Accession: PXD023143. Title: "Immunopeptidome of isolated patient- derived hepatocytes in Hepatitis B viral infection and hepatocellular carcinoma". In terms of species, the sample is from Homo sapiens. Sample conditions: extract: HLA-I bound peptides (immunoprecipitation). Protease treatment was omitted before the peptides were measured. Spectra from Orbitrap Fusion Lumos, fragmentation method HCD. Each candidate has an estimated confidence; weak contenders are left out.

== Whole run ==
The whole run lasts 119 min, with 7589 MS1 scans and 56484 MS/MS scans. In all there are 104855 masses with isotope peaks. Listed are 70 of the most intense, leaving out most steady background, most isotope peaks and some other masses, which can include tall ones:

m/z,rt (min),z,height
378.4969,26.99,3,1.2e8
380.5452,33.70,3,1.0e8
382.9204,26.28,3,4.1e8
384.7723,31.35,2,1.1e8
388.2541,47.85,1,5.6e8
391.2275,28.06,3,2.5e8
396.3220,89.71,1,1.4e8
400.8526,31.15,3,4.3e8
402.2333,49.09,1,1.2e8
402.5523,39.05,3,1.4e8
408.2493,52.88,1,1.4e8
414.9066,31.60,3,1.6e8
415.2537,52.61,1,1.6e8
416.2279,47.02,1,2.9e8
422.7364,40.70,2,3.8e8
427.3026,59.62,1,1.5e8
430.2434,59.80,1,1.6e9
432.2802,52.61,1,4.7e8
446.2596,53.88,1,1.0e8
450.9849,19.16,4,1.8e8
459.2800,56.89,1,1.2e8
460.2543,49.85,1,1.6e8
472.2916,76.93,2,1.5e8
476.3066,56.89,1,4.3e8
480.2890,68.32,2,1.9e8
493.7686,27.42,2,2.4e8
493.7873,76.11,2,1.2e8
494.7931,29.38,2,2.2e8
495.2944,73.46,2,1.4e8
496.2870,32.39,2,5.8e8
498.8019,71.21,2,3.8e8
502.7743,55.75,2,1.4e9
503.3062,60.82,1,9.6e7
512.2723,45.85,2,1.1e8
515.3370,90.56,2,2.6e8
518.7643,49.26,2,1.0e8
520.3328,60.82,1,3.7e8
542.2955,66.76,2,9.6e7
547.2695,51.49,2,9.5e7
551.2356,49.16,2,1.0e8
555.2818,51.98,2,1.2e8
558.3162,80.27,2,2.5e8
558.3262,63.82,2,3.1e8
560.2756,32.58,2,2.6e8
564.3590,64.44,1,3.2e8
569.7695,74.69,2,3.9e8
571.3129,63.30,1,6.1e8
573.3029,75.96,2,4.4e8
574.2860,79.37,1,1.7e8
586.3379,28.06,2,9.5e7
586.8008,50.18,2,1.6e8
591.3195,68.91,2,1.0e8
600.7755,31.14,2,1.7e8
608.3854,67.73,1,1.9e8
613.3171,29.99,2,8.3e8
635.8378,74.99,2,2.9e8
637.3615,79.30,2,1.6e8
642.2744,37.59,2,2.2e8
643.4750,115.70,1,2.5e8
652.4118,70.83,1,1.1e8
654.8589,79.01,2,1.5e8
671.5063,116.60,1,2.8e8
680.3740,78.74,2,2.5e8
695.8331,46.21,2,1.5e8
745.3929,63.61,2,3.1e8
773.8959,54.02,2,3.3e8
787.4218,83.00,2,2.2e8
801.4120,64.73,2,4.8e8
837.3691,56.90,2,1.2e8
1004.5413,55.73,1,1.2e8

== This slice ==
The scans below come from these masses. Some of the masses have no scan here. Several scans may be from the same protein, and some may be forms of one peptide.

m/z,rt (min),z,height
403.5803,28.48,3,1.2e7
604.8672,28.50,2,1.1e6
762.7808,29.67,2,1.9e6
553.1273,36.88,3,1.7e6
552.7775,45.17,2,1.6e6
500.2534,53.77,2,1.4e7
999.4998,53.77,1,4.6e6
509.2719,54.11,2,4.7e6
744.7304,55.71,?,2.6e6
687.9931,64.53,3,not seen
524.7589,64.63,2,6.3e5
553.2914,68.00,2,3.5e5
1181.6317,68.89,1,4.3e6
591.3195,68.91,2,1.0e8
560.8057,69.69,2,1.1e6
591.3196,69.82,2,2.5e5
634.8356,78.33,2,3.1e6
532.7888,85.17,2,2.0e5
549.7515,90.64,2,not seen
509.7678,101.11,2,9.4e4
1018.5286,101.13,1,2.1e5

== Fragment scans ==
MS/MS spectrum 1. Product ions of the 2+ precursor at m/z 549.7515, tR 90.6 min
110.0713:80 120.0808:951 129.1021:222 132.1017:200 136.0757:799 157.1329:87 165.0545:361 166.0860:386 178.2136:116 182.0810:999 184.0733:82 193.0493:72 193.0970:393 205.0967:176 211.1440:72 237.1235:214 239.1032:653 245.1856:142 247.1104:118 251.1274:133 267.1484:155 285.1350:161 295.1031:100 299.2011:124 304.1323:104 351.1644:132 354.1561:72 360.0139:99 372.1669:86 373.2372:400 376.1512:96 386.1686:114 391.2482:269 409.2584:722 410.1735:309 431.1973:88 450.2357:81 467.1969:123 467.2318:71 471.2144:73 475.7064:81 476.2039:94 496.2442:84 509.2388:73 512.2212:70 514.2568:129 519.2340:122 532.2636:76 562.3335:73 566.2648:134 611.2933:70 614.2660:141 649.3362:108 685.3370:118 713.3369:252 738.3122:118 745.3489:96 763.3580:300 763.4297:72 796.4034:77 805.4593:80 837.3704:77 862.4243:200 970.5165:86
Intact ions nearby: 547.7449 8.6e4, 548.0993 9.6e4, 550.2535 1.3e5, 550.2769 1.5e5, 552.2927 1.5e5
Annotated peaks:
m/z 182.0810: y1 +Y
m/z 239.1032: y2 +G
m/z 386.1686: y3 +F
m/z 410.1735: b3 +YVM[Oxidation]
m/z 509.2388: b4 +V
m/z 566.2648: b5 +G
m/z 713.3369: b6 +F
m/z 649.3362: b6-64
m/z 796.4034: b7-64
m/z 685.3370: a6
m/z 304.1323: internal M[Oxidation]VG
m/z 120.0808: imm. F
m/z 136.0757: imm. Y
Match: YVM[Oxidation]VGFFGY
How sure: very strong
Another precursor seems to contribute: FHSFPFVAF/2 at m/z 549.77, with y1 166.0860, y2 237.1235, b2 285.1350, b3 372.1669, b4 519.2340, b6 763.3580, b7 862.4243

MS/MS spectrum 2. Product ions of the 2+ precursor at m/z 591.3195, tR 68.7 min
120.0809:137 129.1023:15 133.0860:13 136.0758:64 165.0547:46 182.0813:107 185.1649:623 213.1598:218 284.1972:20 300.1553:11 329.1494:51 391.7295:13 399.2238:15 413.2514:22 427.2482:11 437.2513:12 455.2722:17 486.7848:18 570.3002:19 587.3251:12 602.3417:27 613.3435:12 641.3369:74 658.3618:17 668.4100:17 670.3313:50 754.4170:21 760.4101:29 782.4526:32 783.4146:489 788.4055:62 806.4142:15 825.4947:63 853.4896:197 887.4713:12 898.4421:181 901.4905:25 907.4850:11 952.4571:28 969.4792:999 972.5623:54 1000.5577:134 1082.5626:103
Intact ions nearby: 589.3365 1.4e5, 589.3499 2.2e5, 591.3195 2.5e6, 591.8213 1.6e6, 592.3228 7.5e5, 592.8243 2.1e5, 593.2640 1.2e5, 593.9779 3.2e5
Annotated peaks:
m/z 182.0813: y1 +Y
m/z 329.1494: y2 +F
m/z 670.3313: y5 +RNA
m/z 783.4146: y6 +L
m/z 898.4421: y7 +D
m/z 969.4792: y8 +A
m/z 1082.5626: y9 +I
m/z 213.1598: b2 +VI
m/z 284.1972: b3 +A
m/z 399.2238: b4 +D
m/z 668.4100: b6 +LR
m/z 782.4526: b7 +N
m/z 391.7295: b7^2
m/z 853.4896: b8 +A
m/z 427.2482: b8^2
m/z 1000.5577: b9 +F
m/z 952.4571: y8-17
m/z 185.1649: a2
m/z 825.4947: a8
m/z 972.5623: a9
m/z 300.1553: internal IAD
m/z 455.2722: internal LRNA
m/z 120.0809: imm. F
m/z 136.0758: imm. Y
Match: VIADLRNAFY
How sure: very strong

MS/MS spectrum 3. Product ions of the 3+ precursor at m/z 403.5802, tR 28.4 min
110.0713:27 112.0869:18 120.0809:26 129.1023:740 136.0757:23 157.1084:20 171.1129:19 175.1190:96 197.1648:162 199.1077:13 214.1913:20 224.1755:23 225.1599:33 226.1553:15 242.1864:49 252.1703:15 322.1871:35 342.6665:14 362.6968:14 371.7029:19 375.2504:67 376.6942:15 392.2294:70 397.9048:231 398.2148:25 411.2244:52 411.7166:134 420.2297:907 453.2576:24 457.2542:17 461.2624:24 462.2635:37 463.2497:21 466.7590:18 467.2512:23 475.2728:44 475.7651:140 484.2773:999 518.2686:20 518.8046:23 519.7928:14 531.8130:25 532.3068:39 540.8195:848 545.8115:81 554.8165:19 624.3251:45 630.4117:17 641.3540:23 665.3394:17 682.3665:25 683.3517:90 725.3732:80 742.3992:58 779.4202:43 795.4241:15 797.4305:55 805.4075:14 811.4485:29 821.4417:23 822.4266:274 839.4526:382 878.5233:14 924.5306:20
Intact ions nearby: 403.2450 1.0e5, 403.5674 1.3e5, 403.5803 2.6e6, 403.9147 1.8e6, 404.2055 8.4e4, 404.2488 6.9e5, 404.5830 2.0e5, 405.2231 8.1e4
Annotated peaks:
m/z 175.1190: y1 +R
m/z 322.1871: y2 +F
m/z 641.3540: y4 +YR
m/z 742.3992: y5 +T
m/z 371.7029: y5^2
m/z 839.4526: y6 +P
m/z 420.2297: y6^2
m/z 484.2773: y7^2 +K
m/z 540.8195: y8^2 +I
m/z 242.1864: b2 +KI
m/z 157.1084: y1-18
m/z 461.2624: y3-17
m/z 624.3251: y4-17
m/z 725.3732: y5-17
m/z 362.6968: y5-18^2
m/z 821.4417: y6-18
m/z 822.4266: y6-17
m/z 411.2244: y6-18^2
m/z 411.7166: y6-17^2
m/z 475.2728: y7-18^2
m/z 475.7651: y7-17^2
m/z 531.8130: y8-18^2
m/z 532.3068: y8-17^2
m/z 224.1755: b2-18
m/z 225.1599: b2-17
m/z 214.1913: a2
m/z 397.9048: precursor-17^3
m/z 171.1129: internal PT-28
m/z 199.1077: internal PT
m/z 226.1553: internal KP
m/z 518.2686: internal PTYR
m/z 665.3394: internal PTYRF
m/z 112.0869: imm. R-17
m/z 120.0809: imm. F
m/z 136.0757: imm. Y
Match: KIKPTYRFR
How sure: very strong

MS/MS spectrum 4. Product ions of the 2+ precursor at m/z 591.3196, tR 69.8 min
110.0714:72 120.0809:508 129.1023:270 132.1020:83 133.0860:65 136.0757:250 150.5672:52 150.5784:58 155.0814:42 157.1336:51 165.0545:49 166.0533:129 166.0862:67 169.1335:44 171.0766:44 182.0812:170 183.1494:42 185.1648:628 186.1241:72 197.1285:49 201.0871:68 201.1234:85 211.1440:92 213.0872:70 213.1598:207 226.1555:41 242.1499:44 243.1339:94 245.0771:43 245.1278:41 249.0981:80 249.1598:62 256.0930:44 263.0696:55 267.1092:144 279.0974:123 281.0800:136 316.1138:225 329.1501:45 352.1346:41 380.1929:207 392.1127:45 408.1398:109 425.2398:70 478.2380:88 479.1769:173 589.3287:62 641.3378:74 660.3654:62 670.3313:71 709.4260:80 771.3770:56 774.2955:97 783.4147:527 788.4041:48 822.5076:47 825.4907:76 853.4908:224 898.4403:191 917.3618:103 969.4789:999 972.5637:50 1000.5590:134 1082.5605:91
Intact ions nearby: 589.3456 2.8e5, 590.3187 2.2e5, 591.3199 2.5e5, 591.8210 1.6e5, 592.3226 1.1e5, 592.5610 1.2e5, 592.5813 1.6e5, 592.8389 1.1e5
Same precursor as scan 2. Shared peaks include that scan's b9, y1, y2, y5, y6, y7, y8 and y9.
Annotated peaks:
m/z 182.0812: y1 +Y
m/z 329.1501: y2 +F
m/z 670.3313: y5 +RNA
m/z 783.4147: y6 +L
m/z 898.4403: y7 +D
m/z 969.4789: y8 +A
m/z 1082.5605: y9 +I
m/z 213.1598: b2 +VI
m/z 853.4908: b8
m/z 1000.5590: b9 +F
m/z 185.1648: a2
m/z 825.4907: a8
m/z 972.5637: a9
m/z 120.0809: imm. F
m/z 136.0757: imm. Y
Match: VIADLRNAFY
How sure: very strong

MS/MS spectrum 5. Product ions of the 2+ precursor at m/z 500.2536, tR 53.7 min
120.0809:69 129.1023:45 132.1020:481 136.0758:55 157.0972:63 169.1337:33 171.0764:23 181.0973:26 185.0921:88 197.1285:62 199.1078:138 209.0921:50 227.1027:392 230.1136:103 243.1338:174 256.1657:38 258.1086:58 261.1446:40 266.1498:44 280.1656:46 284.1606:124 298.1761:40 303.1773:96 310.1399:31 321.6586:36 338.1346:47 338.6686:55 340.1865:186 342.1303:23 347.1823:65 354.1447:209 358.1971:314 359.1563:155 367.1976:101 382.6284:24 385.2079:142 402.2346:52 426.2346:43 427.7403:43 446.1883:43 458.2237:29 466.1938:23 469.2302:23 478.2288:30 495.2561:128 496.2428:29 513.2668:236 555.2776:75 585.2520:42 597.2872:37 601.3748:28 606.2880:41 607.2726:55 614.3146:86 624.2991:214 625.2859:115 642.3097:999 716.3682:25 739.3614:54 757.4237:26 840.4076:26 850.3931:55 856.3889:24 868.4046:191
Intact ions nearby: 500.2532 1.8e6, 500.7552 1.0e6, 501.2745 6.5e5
Annotated peaks:
m/z 132.1020: y1 +L
m/z 261.1446: y2 +E
m/z 358.1971: y3 +P
m/z 185.0921: b2 +SP
m/z 284.1606: b3 +V
m/z 385.2079: b4 +T
m/z 513.2668: b5 +Q
m/z 642.3097: b6 +E
m/z 739.3614: b7 +P
m/z 868.4046: b8 +E
m/z 243.1338: y2-18
m/z 340.1865: y3-18
m/z 469.2302: y4-18
m/z 597.2872: y5-18
m/z 266.1498: b3-18
m/z 367.1976: b4-18
m/z 495.2561: b5-18
m/z 496.2428: b5-17
m/z 624.2991: b6-18
m/z 625.2859: b6-17
m/z 850.3931: b8-18
m/z 157.0972: a2
m/z 256.1657: a3
m/z 614.3146: a6
m/z 840.4076: a8
m/z 169.1337: internal PV-28
m/z 197.1285: internal PV
m/z 199.1078: internal EP-28
m/z 209.0921: internal EP-18
m/z 227.1027: internal EP
m/z 230.1136: internal TQ
m/z 258.1086: internal QE
m/z 280.1656: internal PVT-18
m/z 298.1761: internal PVT
m/z 359.1563: internal TQE
m/z 426.2346: internal PVTQ
m/z 458.2237: internal VTQE
m/z 555.2776: internal PVTQE
Match: SPVTQEPEL
How sure: very strong

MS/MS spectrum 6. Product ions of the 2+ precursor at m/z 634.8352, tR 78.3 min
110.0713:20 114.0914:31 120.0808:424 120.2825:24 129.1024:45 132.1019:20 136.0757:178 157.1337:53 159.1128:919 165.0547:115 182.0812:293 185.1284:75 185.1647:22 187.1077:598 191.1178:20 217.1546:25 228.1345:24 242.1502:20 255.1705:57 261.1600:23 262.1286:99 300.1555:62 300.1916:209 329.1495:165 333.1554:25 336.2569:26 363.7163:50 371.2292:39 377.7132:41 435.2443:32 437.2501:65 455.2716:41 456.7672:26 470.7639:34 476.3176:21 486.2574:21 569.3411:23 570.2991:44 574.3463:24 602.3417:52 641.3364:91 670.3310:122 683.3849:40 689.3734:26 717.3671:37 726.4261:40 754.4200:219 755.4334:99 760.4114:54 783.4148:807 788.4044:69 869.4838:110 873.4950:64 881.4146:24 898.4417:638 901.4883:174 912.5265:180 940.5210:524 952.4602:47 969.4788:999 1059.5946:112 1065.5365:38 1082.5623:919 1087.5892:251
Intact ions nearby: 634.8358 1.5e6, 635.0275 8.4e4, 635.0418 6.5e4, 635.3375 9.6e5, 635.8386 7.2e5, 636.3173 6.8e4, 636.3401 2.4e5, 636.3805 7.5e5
Against scan 4, this peptide measures about 87.03 Da heavier. Recurring here: that scan's y1, y2, y5, y6, y7, y8 and y9. Moved by the same mass: scan 4's b2 to 300.1916 (b3 here), b8 to 940.5210 (b9 here), b9 to 1087.5892 (b10 here).
Annotated peaks:
m/z 182.0812: y1 +Y
m/z 329.1495: y2 +F
m/z 670.3310: y5 +RNA
m/z 783.4148: y6 +L
m/z 898.4417: y7 +D
m/z 969.4788: y8 +A
m/z 1082.5623: y9 +I
m/z 187.1077: b2 +SV
m/z 300.1916: b3 +I
m/z 371.2292: b4 +A
m/z 486.2574: b5 +D
m/z 755.4334: b7 +LR
m/z 869.4838: b8 +N
m/z 435.2443: b8^2
m/z 940.5210: b9 +A
m/z 470.7639: b9^2
m/z 1087.5892: b10 +F
m/z 881.4146: y7-17
m/z 952.4602: y8-17
m/z 1065.5365: y9-17
m/z 159.1128: a2
m/z 912.5265: a9
m/z 1059.5946: a10
m/z 157.1337: internal IA-28
m/z 185.1284: internal IA
m/z 300.1555: internal IAD
m/z 333.1554: internal NAF
m/z 455.2716: internal LRNA
m/z 120.0808: imm. F
m/z 136.0757: imm. Y
Match: SVIADLRNAFY
How sure: very strong

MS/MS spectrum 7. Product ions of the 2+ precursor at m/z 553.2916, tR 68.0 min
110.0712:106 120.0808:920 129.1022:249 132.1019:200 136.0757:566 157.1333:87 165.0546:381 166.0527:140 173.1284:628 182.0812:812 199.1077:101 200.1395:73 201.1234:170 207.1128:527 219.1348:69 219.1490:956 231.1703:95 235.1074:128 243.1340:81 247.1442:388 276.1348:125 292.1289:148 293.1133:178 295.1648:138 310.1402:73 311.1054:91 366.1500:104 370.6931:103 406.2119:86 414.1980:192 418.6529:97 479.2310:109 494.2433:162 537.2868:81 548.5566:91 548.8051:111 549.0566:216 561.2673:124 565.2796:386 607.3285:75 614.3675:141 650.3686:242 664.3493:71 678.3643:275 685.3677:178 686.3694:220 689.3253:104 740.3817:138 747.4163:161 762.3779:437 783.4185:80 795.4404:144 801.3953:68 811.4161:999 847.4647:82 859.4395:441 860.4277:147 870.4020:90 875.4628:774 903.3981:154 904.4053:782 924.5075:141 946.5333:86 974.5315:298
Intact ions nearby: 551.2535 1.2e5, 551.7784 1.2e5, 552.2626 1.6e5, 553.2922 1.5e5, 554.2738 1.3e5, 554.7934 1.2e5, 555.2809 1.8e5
Annotated peaks:
m/z 182.0812: y1 +Y
m/z 295.1648: y2 +L
m/z 859.4395: y7
m/z 247.1442: b2 +FV
m/z 740.3817: b6
m/z 370.6931: b6^2
m/z 811.4161: b7 +A
m/z 406.2119: b7^2
m/z 924.5075: b8 +L
m/z 795.4404: y7-64
m/z 747.4163: b7-64
m/z 219.1490: a2
m/z 783.4185: a7
m/z 366.1500: internal FM[Oxidation]A
m/z 479.2310: internal FM[Oxidation]AL
m/z 494.2433: internal AKFM[Oxidation]
m/z 120.0808: imm. F
m/z 136.0757: imm. Y
Match: FVAKFM[Oxidation]ALY
How sure: very strong

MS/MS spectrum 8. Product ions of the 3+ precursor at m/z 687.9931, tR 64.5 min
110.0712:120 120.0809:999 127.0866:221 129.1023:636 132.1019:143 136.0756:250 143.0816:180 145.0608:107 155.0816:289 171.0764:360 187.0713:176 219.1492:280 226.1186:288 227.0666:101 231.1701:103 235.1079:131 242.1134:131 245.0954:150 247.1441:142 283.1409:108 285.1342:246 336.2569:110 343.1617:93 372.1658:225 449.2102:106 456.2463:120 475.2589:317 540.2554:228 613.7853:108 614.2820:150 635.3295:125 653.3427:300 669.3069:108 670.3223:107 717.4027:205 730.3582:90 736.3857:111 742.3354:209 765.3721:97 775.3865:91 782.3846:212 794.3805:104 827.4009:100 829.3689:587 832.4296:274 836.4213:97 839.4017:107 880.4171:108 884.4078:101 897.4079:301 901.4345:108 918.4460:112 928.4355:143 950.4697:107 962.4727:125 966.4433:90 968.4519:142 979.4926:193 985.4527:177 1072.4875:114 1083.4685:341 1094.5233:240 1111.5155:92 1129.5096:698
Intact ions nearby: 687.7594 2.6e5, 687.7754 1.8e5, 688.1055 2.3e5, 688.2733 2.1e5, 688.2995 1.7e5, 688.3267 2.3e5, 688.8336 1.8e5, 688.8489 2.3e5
Annotated peaks:
m/z 132.1019: y1 +L
m/z 231.1701: y2 +V
m/z 475.2589: y4 +PM[Oxidation]
m/z 717.4027: y6 +NK
m/z 832.4296: y7 +D
m/z 979.4926: y8 +F
m/z 1094.5233: y9 +D
m/z 285.1342: b2 +FH
m/z 372.1658: b3 +S
m/z 540.2554: b5 +PA
m/z 653.3427: b6 +L
m/z 782.3846: b7 +E
m/z 897.4079: b8 +D
m/z 449.2102: b8^2
m/z 968.4519: b9 +A
m/z 1083.4685: b10 +D
m/z 962.4727: y8-17
m/z 880.4171: y16-18^2
m/z 635.3295: b6-18
m/z 110.0712: imm. H
m/z 120.0809: imm. F
Match: FHSPALEDADFDNKPM[Oxidation]VL
How sure: very strong

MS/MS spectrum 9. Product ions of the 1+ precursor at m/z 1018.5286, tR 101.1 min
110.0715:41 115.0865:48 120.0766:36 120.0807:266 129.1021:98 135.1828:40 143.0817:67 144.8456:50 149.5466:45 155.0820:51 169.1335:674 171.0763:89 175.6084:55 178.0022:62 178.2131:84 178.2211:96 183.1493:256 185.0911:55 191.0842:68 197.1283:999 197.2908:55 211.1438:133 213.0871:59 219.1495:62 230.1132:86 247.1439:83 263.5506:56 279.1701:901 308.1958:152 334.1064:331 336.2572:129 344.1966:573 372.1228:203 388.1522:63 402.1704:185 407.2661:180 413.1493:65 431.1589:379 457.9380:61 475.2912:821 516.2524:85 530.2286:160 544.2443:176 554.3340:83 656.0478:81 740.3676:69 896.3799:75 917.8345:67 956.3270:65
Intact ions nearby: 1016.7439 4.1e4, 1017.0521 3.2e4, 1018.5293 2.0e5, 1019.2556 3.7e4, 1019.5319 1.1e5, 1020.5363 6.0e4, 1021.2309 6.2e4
Annotated peaks:
m/z 279.1701: y2 +FL
m/z 475.2912: y4 +PV
m/z 334.1064: b3 +SMD
m/z 431.1589: b4 +P
m/z 544.2443: b5 +L
m/z 740.3676: b7 +PV
m/z 413.1493: b4-18
m/z 191.0842: a2
m/z 516.2524: a5
m/z 308.1958: internal PLP
m/z 344.1966: internal PVF
m/z 407.2661: internal PLPV
m/z 554.3340: internal PLPVF
m/z 120.0807: imm. F
Match: SMDPLPVFL
How sure: strong

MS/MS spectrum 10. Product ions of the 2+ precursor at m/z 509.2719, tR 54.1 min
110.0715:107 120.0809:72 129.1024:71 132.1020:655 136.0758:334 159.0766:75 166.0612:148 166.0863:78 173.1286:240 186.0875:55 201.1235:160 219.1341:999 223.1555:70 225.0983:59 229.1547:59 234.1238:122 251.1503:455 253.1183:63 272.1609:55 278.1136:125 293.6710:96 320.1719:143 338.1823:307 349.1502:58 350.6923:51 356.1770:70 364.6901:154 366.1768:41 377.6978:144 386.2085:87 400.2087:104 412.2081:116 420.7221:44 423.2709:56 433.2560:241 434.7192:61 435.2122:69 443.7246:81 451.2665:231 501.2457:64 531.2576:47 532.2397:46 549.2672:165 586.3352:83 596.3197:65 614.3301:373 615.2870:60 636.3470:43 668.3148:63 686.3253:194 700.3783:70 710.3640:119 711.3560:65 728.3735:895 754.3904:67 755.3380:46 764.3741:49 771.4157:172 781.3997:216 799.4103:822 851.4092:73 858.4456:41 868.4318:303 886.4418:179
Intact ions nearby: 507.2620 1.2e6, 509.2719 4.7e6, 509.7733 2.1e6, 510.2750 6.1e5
Annotated peaks:
m/z 132.1020: y1 +L
m/z 219.1341: y2 +S
m/z 251.1503: b2 +IH
m/z 338.1823: b3 +S
m/z 451.2665: b4 +I
m/z 614.3301: b5 +Y
m/z 728.3735: b6 +N
m/z 364.6901: b6^2
m/z 799.4103: b7 +A
m/z 400.2087: b7^2
m/z 886.4418: b8 +S
m/z 443.7246: b8^2
m/z 201.1235: y2-18
m/z 272.1609: y3-18
m/z 549.2672: y5-18
m/z 320.1719: b3-18
m/z 433.2560: b4-18
m/z 596.3197: b5-18
m/z 710.3640: b6-18
m/z 356.1770: b6-17^2
m/z 781.3997: b7-18
m/z 868.4318: b8-18
m/z 434.7192: b8-18^2
m/z 435.2122: b8-17^2
m/z 223.1555: a2
m/z 423.2709: a4
m/z 586.3352: a5
m/z 700.3783: a6
m/z 771.4157: a7
m/z 858.4456: a8
m/z 159.0766: internal AS
m/z 186.0875: internal NA
m/z 225.0983: internal HS
m/z 278.1136: internal YN
m/z 349.1502: internal YNA
m/z 501.2457: internal HSIY
m/z 110.0715: imm. H
m/z 136.0758: imm. Y
Match: IHSIYNASL
How sure: very strong

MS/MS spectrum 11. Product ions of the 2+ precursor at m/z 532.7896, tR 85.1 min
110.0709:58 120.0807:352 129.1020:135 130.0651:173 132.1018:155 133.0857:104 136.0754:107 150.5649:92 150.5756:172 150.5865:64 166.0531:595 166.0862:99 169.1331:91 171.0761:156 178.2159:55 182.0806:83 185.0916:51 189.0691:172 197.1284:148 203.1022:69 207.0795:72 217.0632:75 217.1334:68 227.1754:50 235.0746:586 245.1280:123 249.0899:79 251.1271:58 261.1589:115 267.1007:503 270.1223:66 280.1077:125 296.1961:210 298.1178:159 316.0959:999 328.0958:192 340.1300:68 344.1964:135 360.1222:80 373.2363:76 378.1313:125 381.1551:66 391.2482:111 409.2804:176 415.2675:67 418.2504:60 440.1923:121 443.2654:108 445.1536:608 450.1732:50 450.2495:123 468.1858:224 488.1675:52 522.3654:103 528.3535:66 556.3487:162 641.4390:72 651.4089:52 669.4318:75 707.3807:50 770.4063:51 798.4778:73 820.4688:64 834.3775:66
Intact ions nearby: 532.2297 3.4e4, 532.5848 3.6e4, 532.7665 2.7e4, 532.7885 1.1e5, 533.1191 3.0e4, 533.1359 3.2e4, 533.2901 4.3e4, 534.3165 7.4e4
Annotated peaks:
m/z 166.0531: y1 +M[Oxidation]
m/z 267.1007: y2 +T
m/z 245.1280: b2 +FP
m/z 344.1964: b3 +V
m/z 443.2654: b4 +V
m/z 556.3487: b5 +L
m/z 669.4318: b6 +L
m/z 798.4778: b7 +E
m/z 203.1022: y2-64
m/z 249.0899: y2-18
m/z 378.1313: y3-18
m/z 217.1334: a2
m/z 415.2675: a4
m/z 528.3535: a5
m/z 641.4390: a6
m/z 296.1961: internal PVV
m/z 409.2804: internal PVVL
m/z 522.3654: internal PVVLL
m/z 651.4089: internal PVVLLE
m/z 120.0807: imm. F
Match: FPVVLLETM[Oxidation]
How sure: very strong

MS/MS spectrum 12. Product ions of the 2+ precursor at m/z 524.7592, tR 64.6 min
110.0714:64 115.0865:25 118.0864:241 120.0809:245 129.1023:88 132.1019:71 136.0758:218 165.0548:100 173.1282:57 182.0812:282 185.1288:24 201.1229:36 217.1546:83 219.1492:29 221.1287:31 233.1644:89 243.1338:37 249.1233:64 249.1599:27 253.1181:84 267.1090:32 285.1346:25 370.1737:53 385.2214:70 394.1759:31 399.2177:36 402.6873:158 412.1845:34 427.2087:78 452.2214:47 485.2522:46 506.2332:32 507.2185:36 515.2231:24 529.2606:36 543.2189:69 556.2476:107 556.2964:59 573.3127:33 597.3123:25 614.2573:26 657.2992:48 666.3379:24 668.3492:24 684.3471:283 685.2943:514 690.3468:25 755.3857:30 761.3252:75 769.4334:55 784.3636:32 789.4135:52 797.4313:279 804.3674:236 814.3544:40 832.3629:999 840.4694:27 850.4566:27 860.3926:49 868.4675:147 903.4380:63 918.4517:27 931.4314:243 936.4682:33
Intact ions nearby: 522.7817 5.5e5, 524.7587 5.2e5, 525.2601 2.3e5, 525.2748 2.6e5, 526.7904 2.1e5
Annotated peaks:
m/z 118.0864: y1 +V
m/z 217.1546: y2 +V
m/z 427.2087: b4
m/z 556.2476: b5 +E
m/z 685.2943: b6 +E
m/z 832.3629: b7 +F
m/z 931.4314: b8 +V
m/z 814.3544: b7-18
m/z 115.0865: a2
m/z 657.2992: a6
m/z 804.3674: a7
m/z 903.4380: a8
m/z 267.1090: internal HE
m/z 285.1346: internal FH
m/z 543.2189: internal FHEE
m/z 110.0714: imm. H
m/z 120.0809: imm. F
Match: AAFHEEFVV
How sure: strong
Another precursor seems to contribute: SLFHAQLAY/2 at m/z 525.27, with y1 182.0812, b2 201.1229, y2 253.1181, b4 485.2522, b6 684.3471, b7 797.4313, b8 868.4675

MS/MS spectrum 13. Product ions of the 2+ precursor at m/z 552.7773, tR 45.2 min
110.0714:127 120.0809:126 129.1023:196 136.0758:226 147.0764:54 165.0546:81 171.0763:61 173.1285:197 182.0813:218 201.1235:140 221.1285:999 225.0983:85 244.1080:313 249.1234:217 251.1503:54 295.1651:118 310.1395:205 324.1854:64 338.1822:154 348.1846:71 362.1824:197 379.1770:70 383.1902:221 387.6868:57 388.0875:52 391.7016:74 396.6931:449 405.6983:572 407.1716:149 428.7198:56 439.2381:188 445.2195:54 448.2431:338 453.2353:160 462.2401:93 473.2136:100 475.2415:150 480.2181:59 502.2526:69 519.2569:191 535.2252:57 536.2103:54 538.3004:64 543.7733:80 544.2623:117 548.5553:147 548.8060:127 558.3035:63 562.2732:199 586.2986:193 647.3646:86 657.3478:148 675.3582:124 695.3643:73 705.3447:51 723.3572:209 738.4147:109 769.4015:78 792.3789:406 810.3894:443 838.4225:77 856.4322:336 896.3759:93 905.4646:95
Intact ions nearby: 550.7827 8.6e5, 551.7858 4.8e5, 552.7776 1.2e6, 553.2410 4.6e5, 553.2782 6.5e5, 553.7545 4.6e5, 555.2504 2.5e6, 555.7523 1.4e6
Annotated peaks:
m/z 182.0813: y1 +Y
m/z 295.1651: y2 +I
m/z 519.2569: y4 +HS
m/z 769.4015: y6 +HI
m/z 856.4322: y7 +S
m/z 428.7198: y7^2
m/z 502.2526: y8^2 +F
m/z 249.1234: b2 +TF
m/z 473.2136: b4 +SH
m/z 586.2986: b5 +I
m/z 723.3572: b6 +H
m/z 362.1824: b6^2
m/z 810.3894: b7 +S
m/z 405.6983: b7^2
m/z 462.2401: b8^2 +I
m/z 838.4225: y7-18
m/z 705.3447: b6-18
m/z 792.3789: b7-18
m/z 396.6931: b7-18^2
m/z 905.4646: b8-18
m/z 453.2353: b8-18^2
m/z 221.1285: a2
m/z 445.2195: a4
m/z 558.3035: a5
m/z 695.3643: a6
m/z 543.7733: precursor-18^2
m/z 544.2623: precursor-17^2
m/z 173.1285: internal SI-28
m/z 201.1235: internal SI
m/z 225.0983: internal SH
m/z 251.1503: internal HI
m/z 338.1822: internal SHI
m/z 475.2415: internal SHIH
m/z 110.0714: imm. H
m/z 120.0809: imm. F
m/z 136.0758: imm. Y
Match: TFSHIHSIY
How sure: very strong

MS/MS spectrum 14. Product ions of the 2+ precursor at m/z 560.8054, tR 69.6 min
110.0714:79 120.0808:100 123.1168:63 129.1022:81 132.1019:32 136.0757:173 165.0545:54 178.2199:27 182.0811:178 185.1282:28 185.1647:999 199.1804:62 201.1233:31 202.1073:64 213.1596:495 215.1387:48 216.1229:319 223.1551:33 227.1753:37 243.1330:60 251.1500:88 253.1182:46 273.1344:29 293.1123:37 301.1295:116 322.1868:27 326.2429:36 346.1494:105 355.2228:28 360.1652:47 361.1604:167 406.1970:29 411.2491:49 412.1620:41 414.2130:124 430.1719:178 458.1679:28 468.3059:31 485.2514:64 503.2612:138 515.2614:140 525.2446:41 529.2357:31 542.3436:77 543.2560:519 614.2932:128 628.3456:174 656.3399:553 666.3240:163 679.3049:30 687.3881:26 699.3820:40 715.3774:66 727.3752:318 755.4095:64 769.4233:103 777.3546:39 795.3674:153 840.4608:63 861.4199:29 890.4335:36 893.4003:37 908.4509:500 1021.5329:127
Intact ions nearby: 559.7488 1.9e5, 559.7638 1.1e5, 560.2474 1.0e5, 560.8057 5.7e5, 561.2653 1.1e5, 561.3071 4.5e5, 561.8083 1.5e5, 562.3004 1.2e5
Annotated peaks:
m/z 182.0811: y1 +Y
m/z 253.1182: y2 +A
m/z 503.2612: y4 +HI
m/z 666.3240: y5 +Y
m/z 795.3674: y6 +E
m/z 908.4509: y7 +L
m/z 1021.5329: y8 +L
m/z 213.1596: b2 +VL
m/z 326.2429: b3 +L
m/z 755.4095: b6 +EYH
m/z 485.2514: y4-18
m/z 777.3546: y6-18
m/z 890.4335: y7-18
m/z 185.1647: a2
m/z 185.1282: internal IA
m/z 199.1804: internal LL-28
m/z 215.1387: internal LE-28
m/z 223.1551: internal HI-28
m/z 227.1753: internal LL
m/z 243.1330: internal LE
m/z 251.1500: internal HI
m/z 273.1344: internal YH-28
m/z 293.1123: internal EY
m/z 301.1295: internal YH
m/z 322.1868: internal HIA
m/z 406.1970: internal LEY
m/z 412.1620: internal EYH-18
m/z 414.2130: internal YHI
m/z 430.1719: internal EYH
m/z 543.2560: internal LEYH
m/z 110.0714: imm. H
m/z 136.0757: imm. Y
Match: VLLEYHIAY
How sure: very strong

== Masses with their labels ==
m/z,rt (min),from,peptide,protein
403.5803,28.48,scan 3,KIKPTYRFR,G6PC1
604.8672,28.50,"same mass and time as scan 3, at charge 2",KIKPTYRFR,G6PC1
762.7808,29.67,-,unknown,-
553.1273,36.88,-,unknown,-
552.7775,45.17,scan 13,TFSHIHSIY,G6PC1
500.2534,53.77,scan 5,SPVTQEPEL,POGZ
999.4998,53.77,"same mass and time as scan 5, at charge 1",SPVTQEPEL,POGZ
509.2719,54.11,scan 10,IHSIYNASL,G6PC1
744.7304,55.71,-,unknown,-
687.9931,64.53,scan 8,FHSPALEDADFDNKPM[Oxidation]VL,EHD3 (or a close relative)
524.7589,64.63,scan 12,AAFHEEFVV,FXR1
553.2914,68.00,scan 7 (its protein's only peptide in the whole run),FVAKFM[Oxidation]ALY,RFC3 (rests on one peptide)
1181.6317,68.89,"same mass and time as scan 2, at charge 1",VIADLRNAFY,G6PC1
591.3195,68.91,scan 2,VIADLRNAFY,G6PC1
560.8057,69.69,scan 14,VLLEYHIAY,FXR1
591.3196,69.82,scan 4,VIADLRNAFY,G6PC1
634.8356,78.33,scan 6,SVIADLRNAFY,G6PC1
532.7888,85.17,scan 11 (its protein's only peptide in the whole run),FPVVLLETM[Oxidation],HMBOX1 (rests on one peptide)
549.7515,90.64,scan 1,YVM[Oxidation]VGFFGY,SLC38A10
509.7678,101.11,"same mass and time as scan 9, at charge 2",SMDPLPVFL,POGZ
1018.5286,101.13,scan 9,SMDPLPVFL,POGZ

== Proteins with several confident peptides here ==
- Scans 2, 3, 4, 6, 10 and 13: 5 peptides of Glucose-6-phosphatase catalytic subunit 1 (G6PC1, P35575). These scans cover residues 34-44, 141-149 and 194-206 of its 357 residues.
- Scans 5 and 9: 2 peptides of Pogo transposable element with ZNF domain (POGZ, Q7Z3K3). These scans cover residues 721-729 and 949-957 of its 1410 residues.
- Scans 12 and 14: 2 peptides of RNA-binding protein FXR1 (FXR1, P51114). These scans cover residues 217-225 and 349-357 of its 621 residues.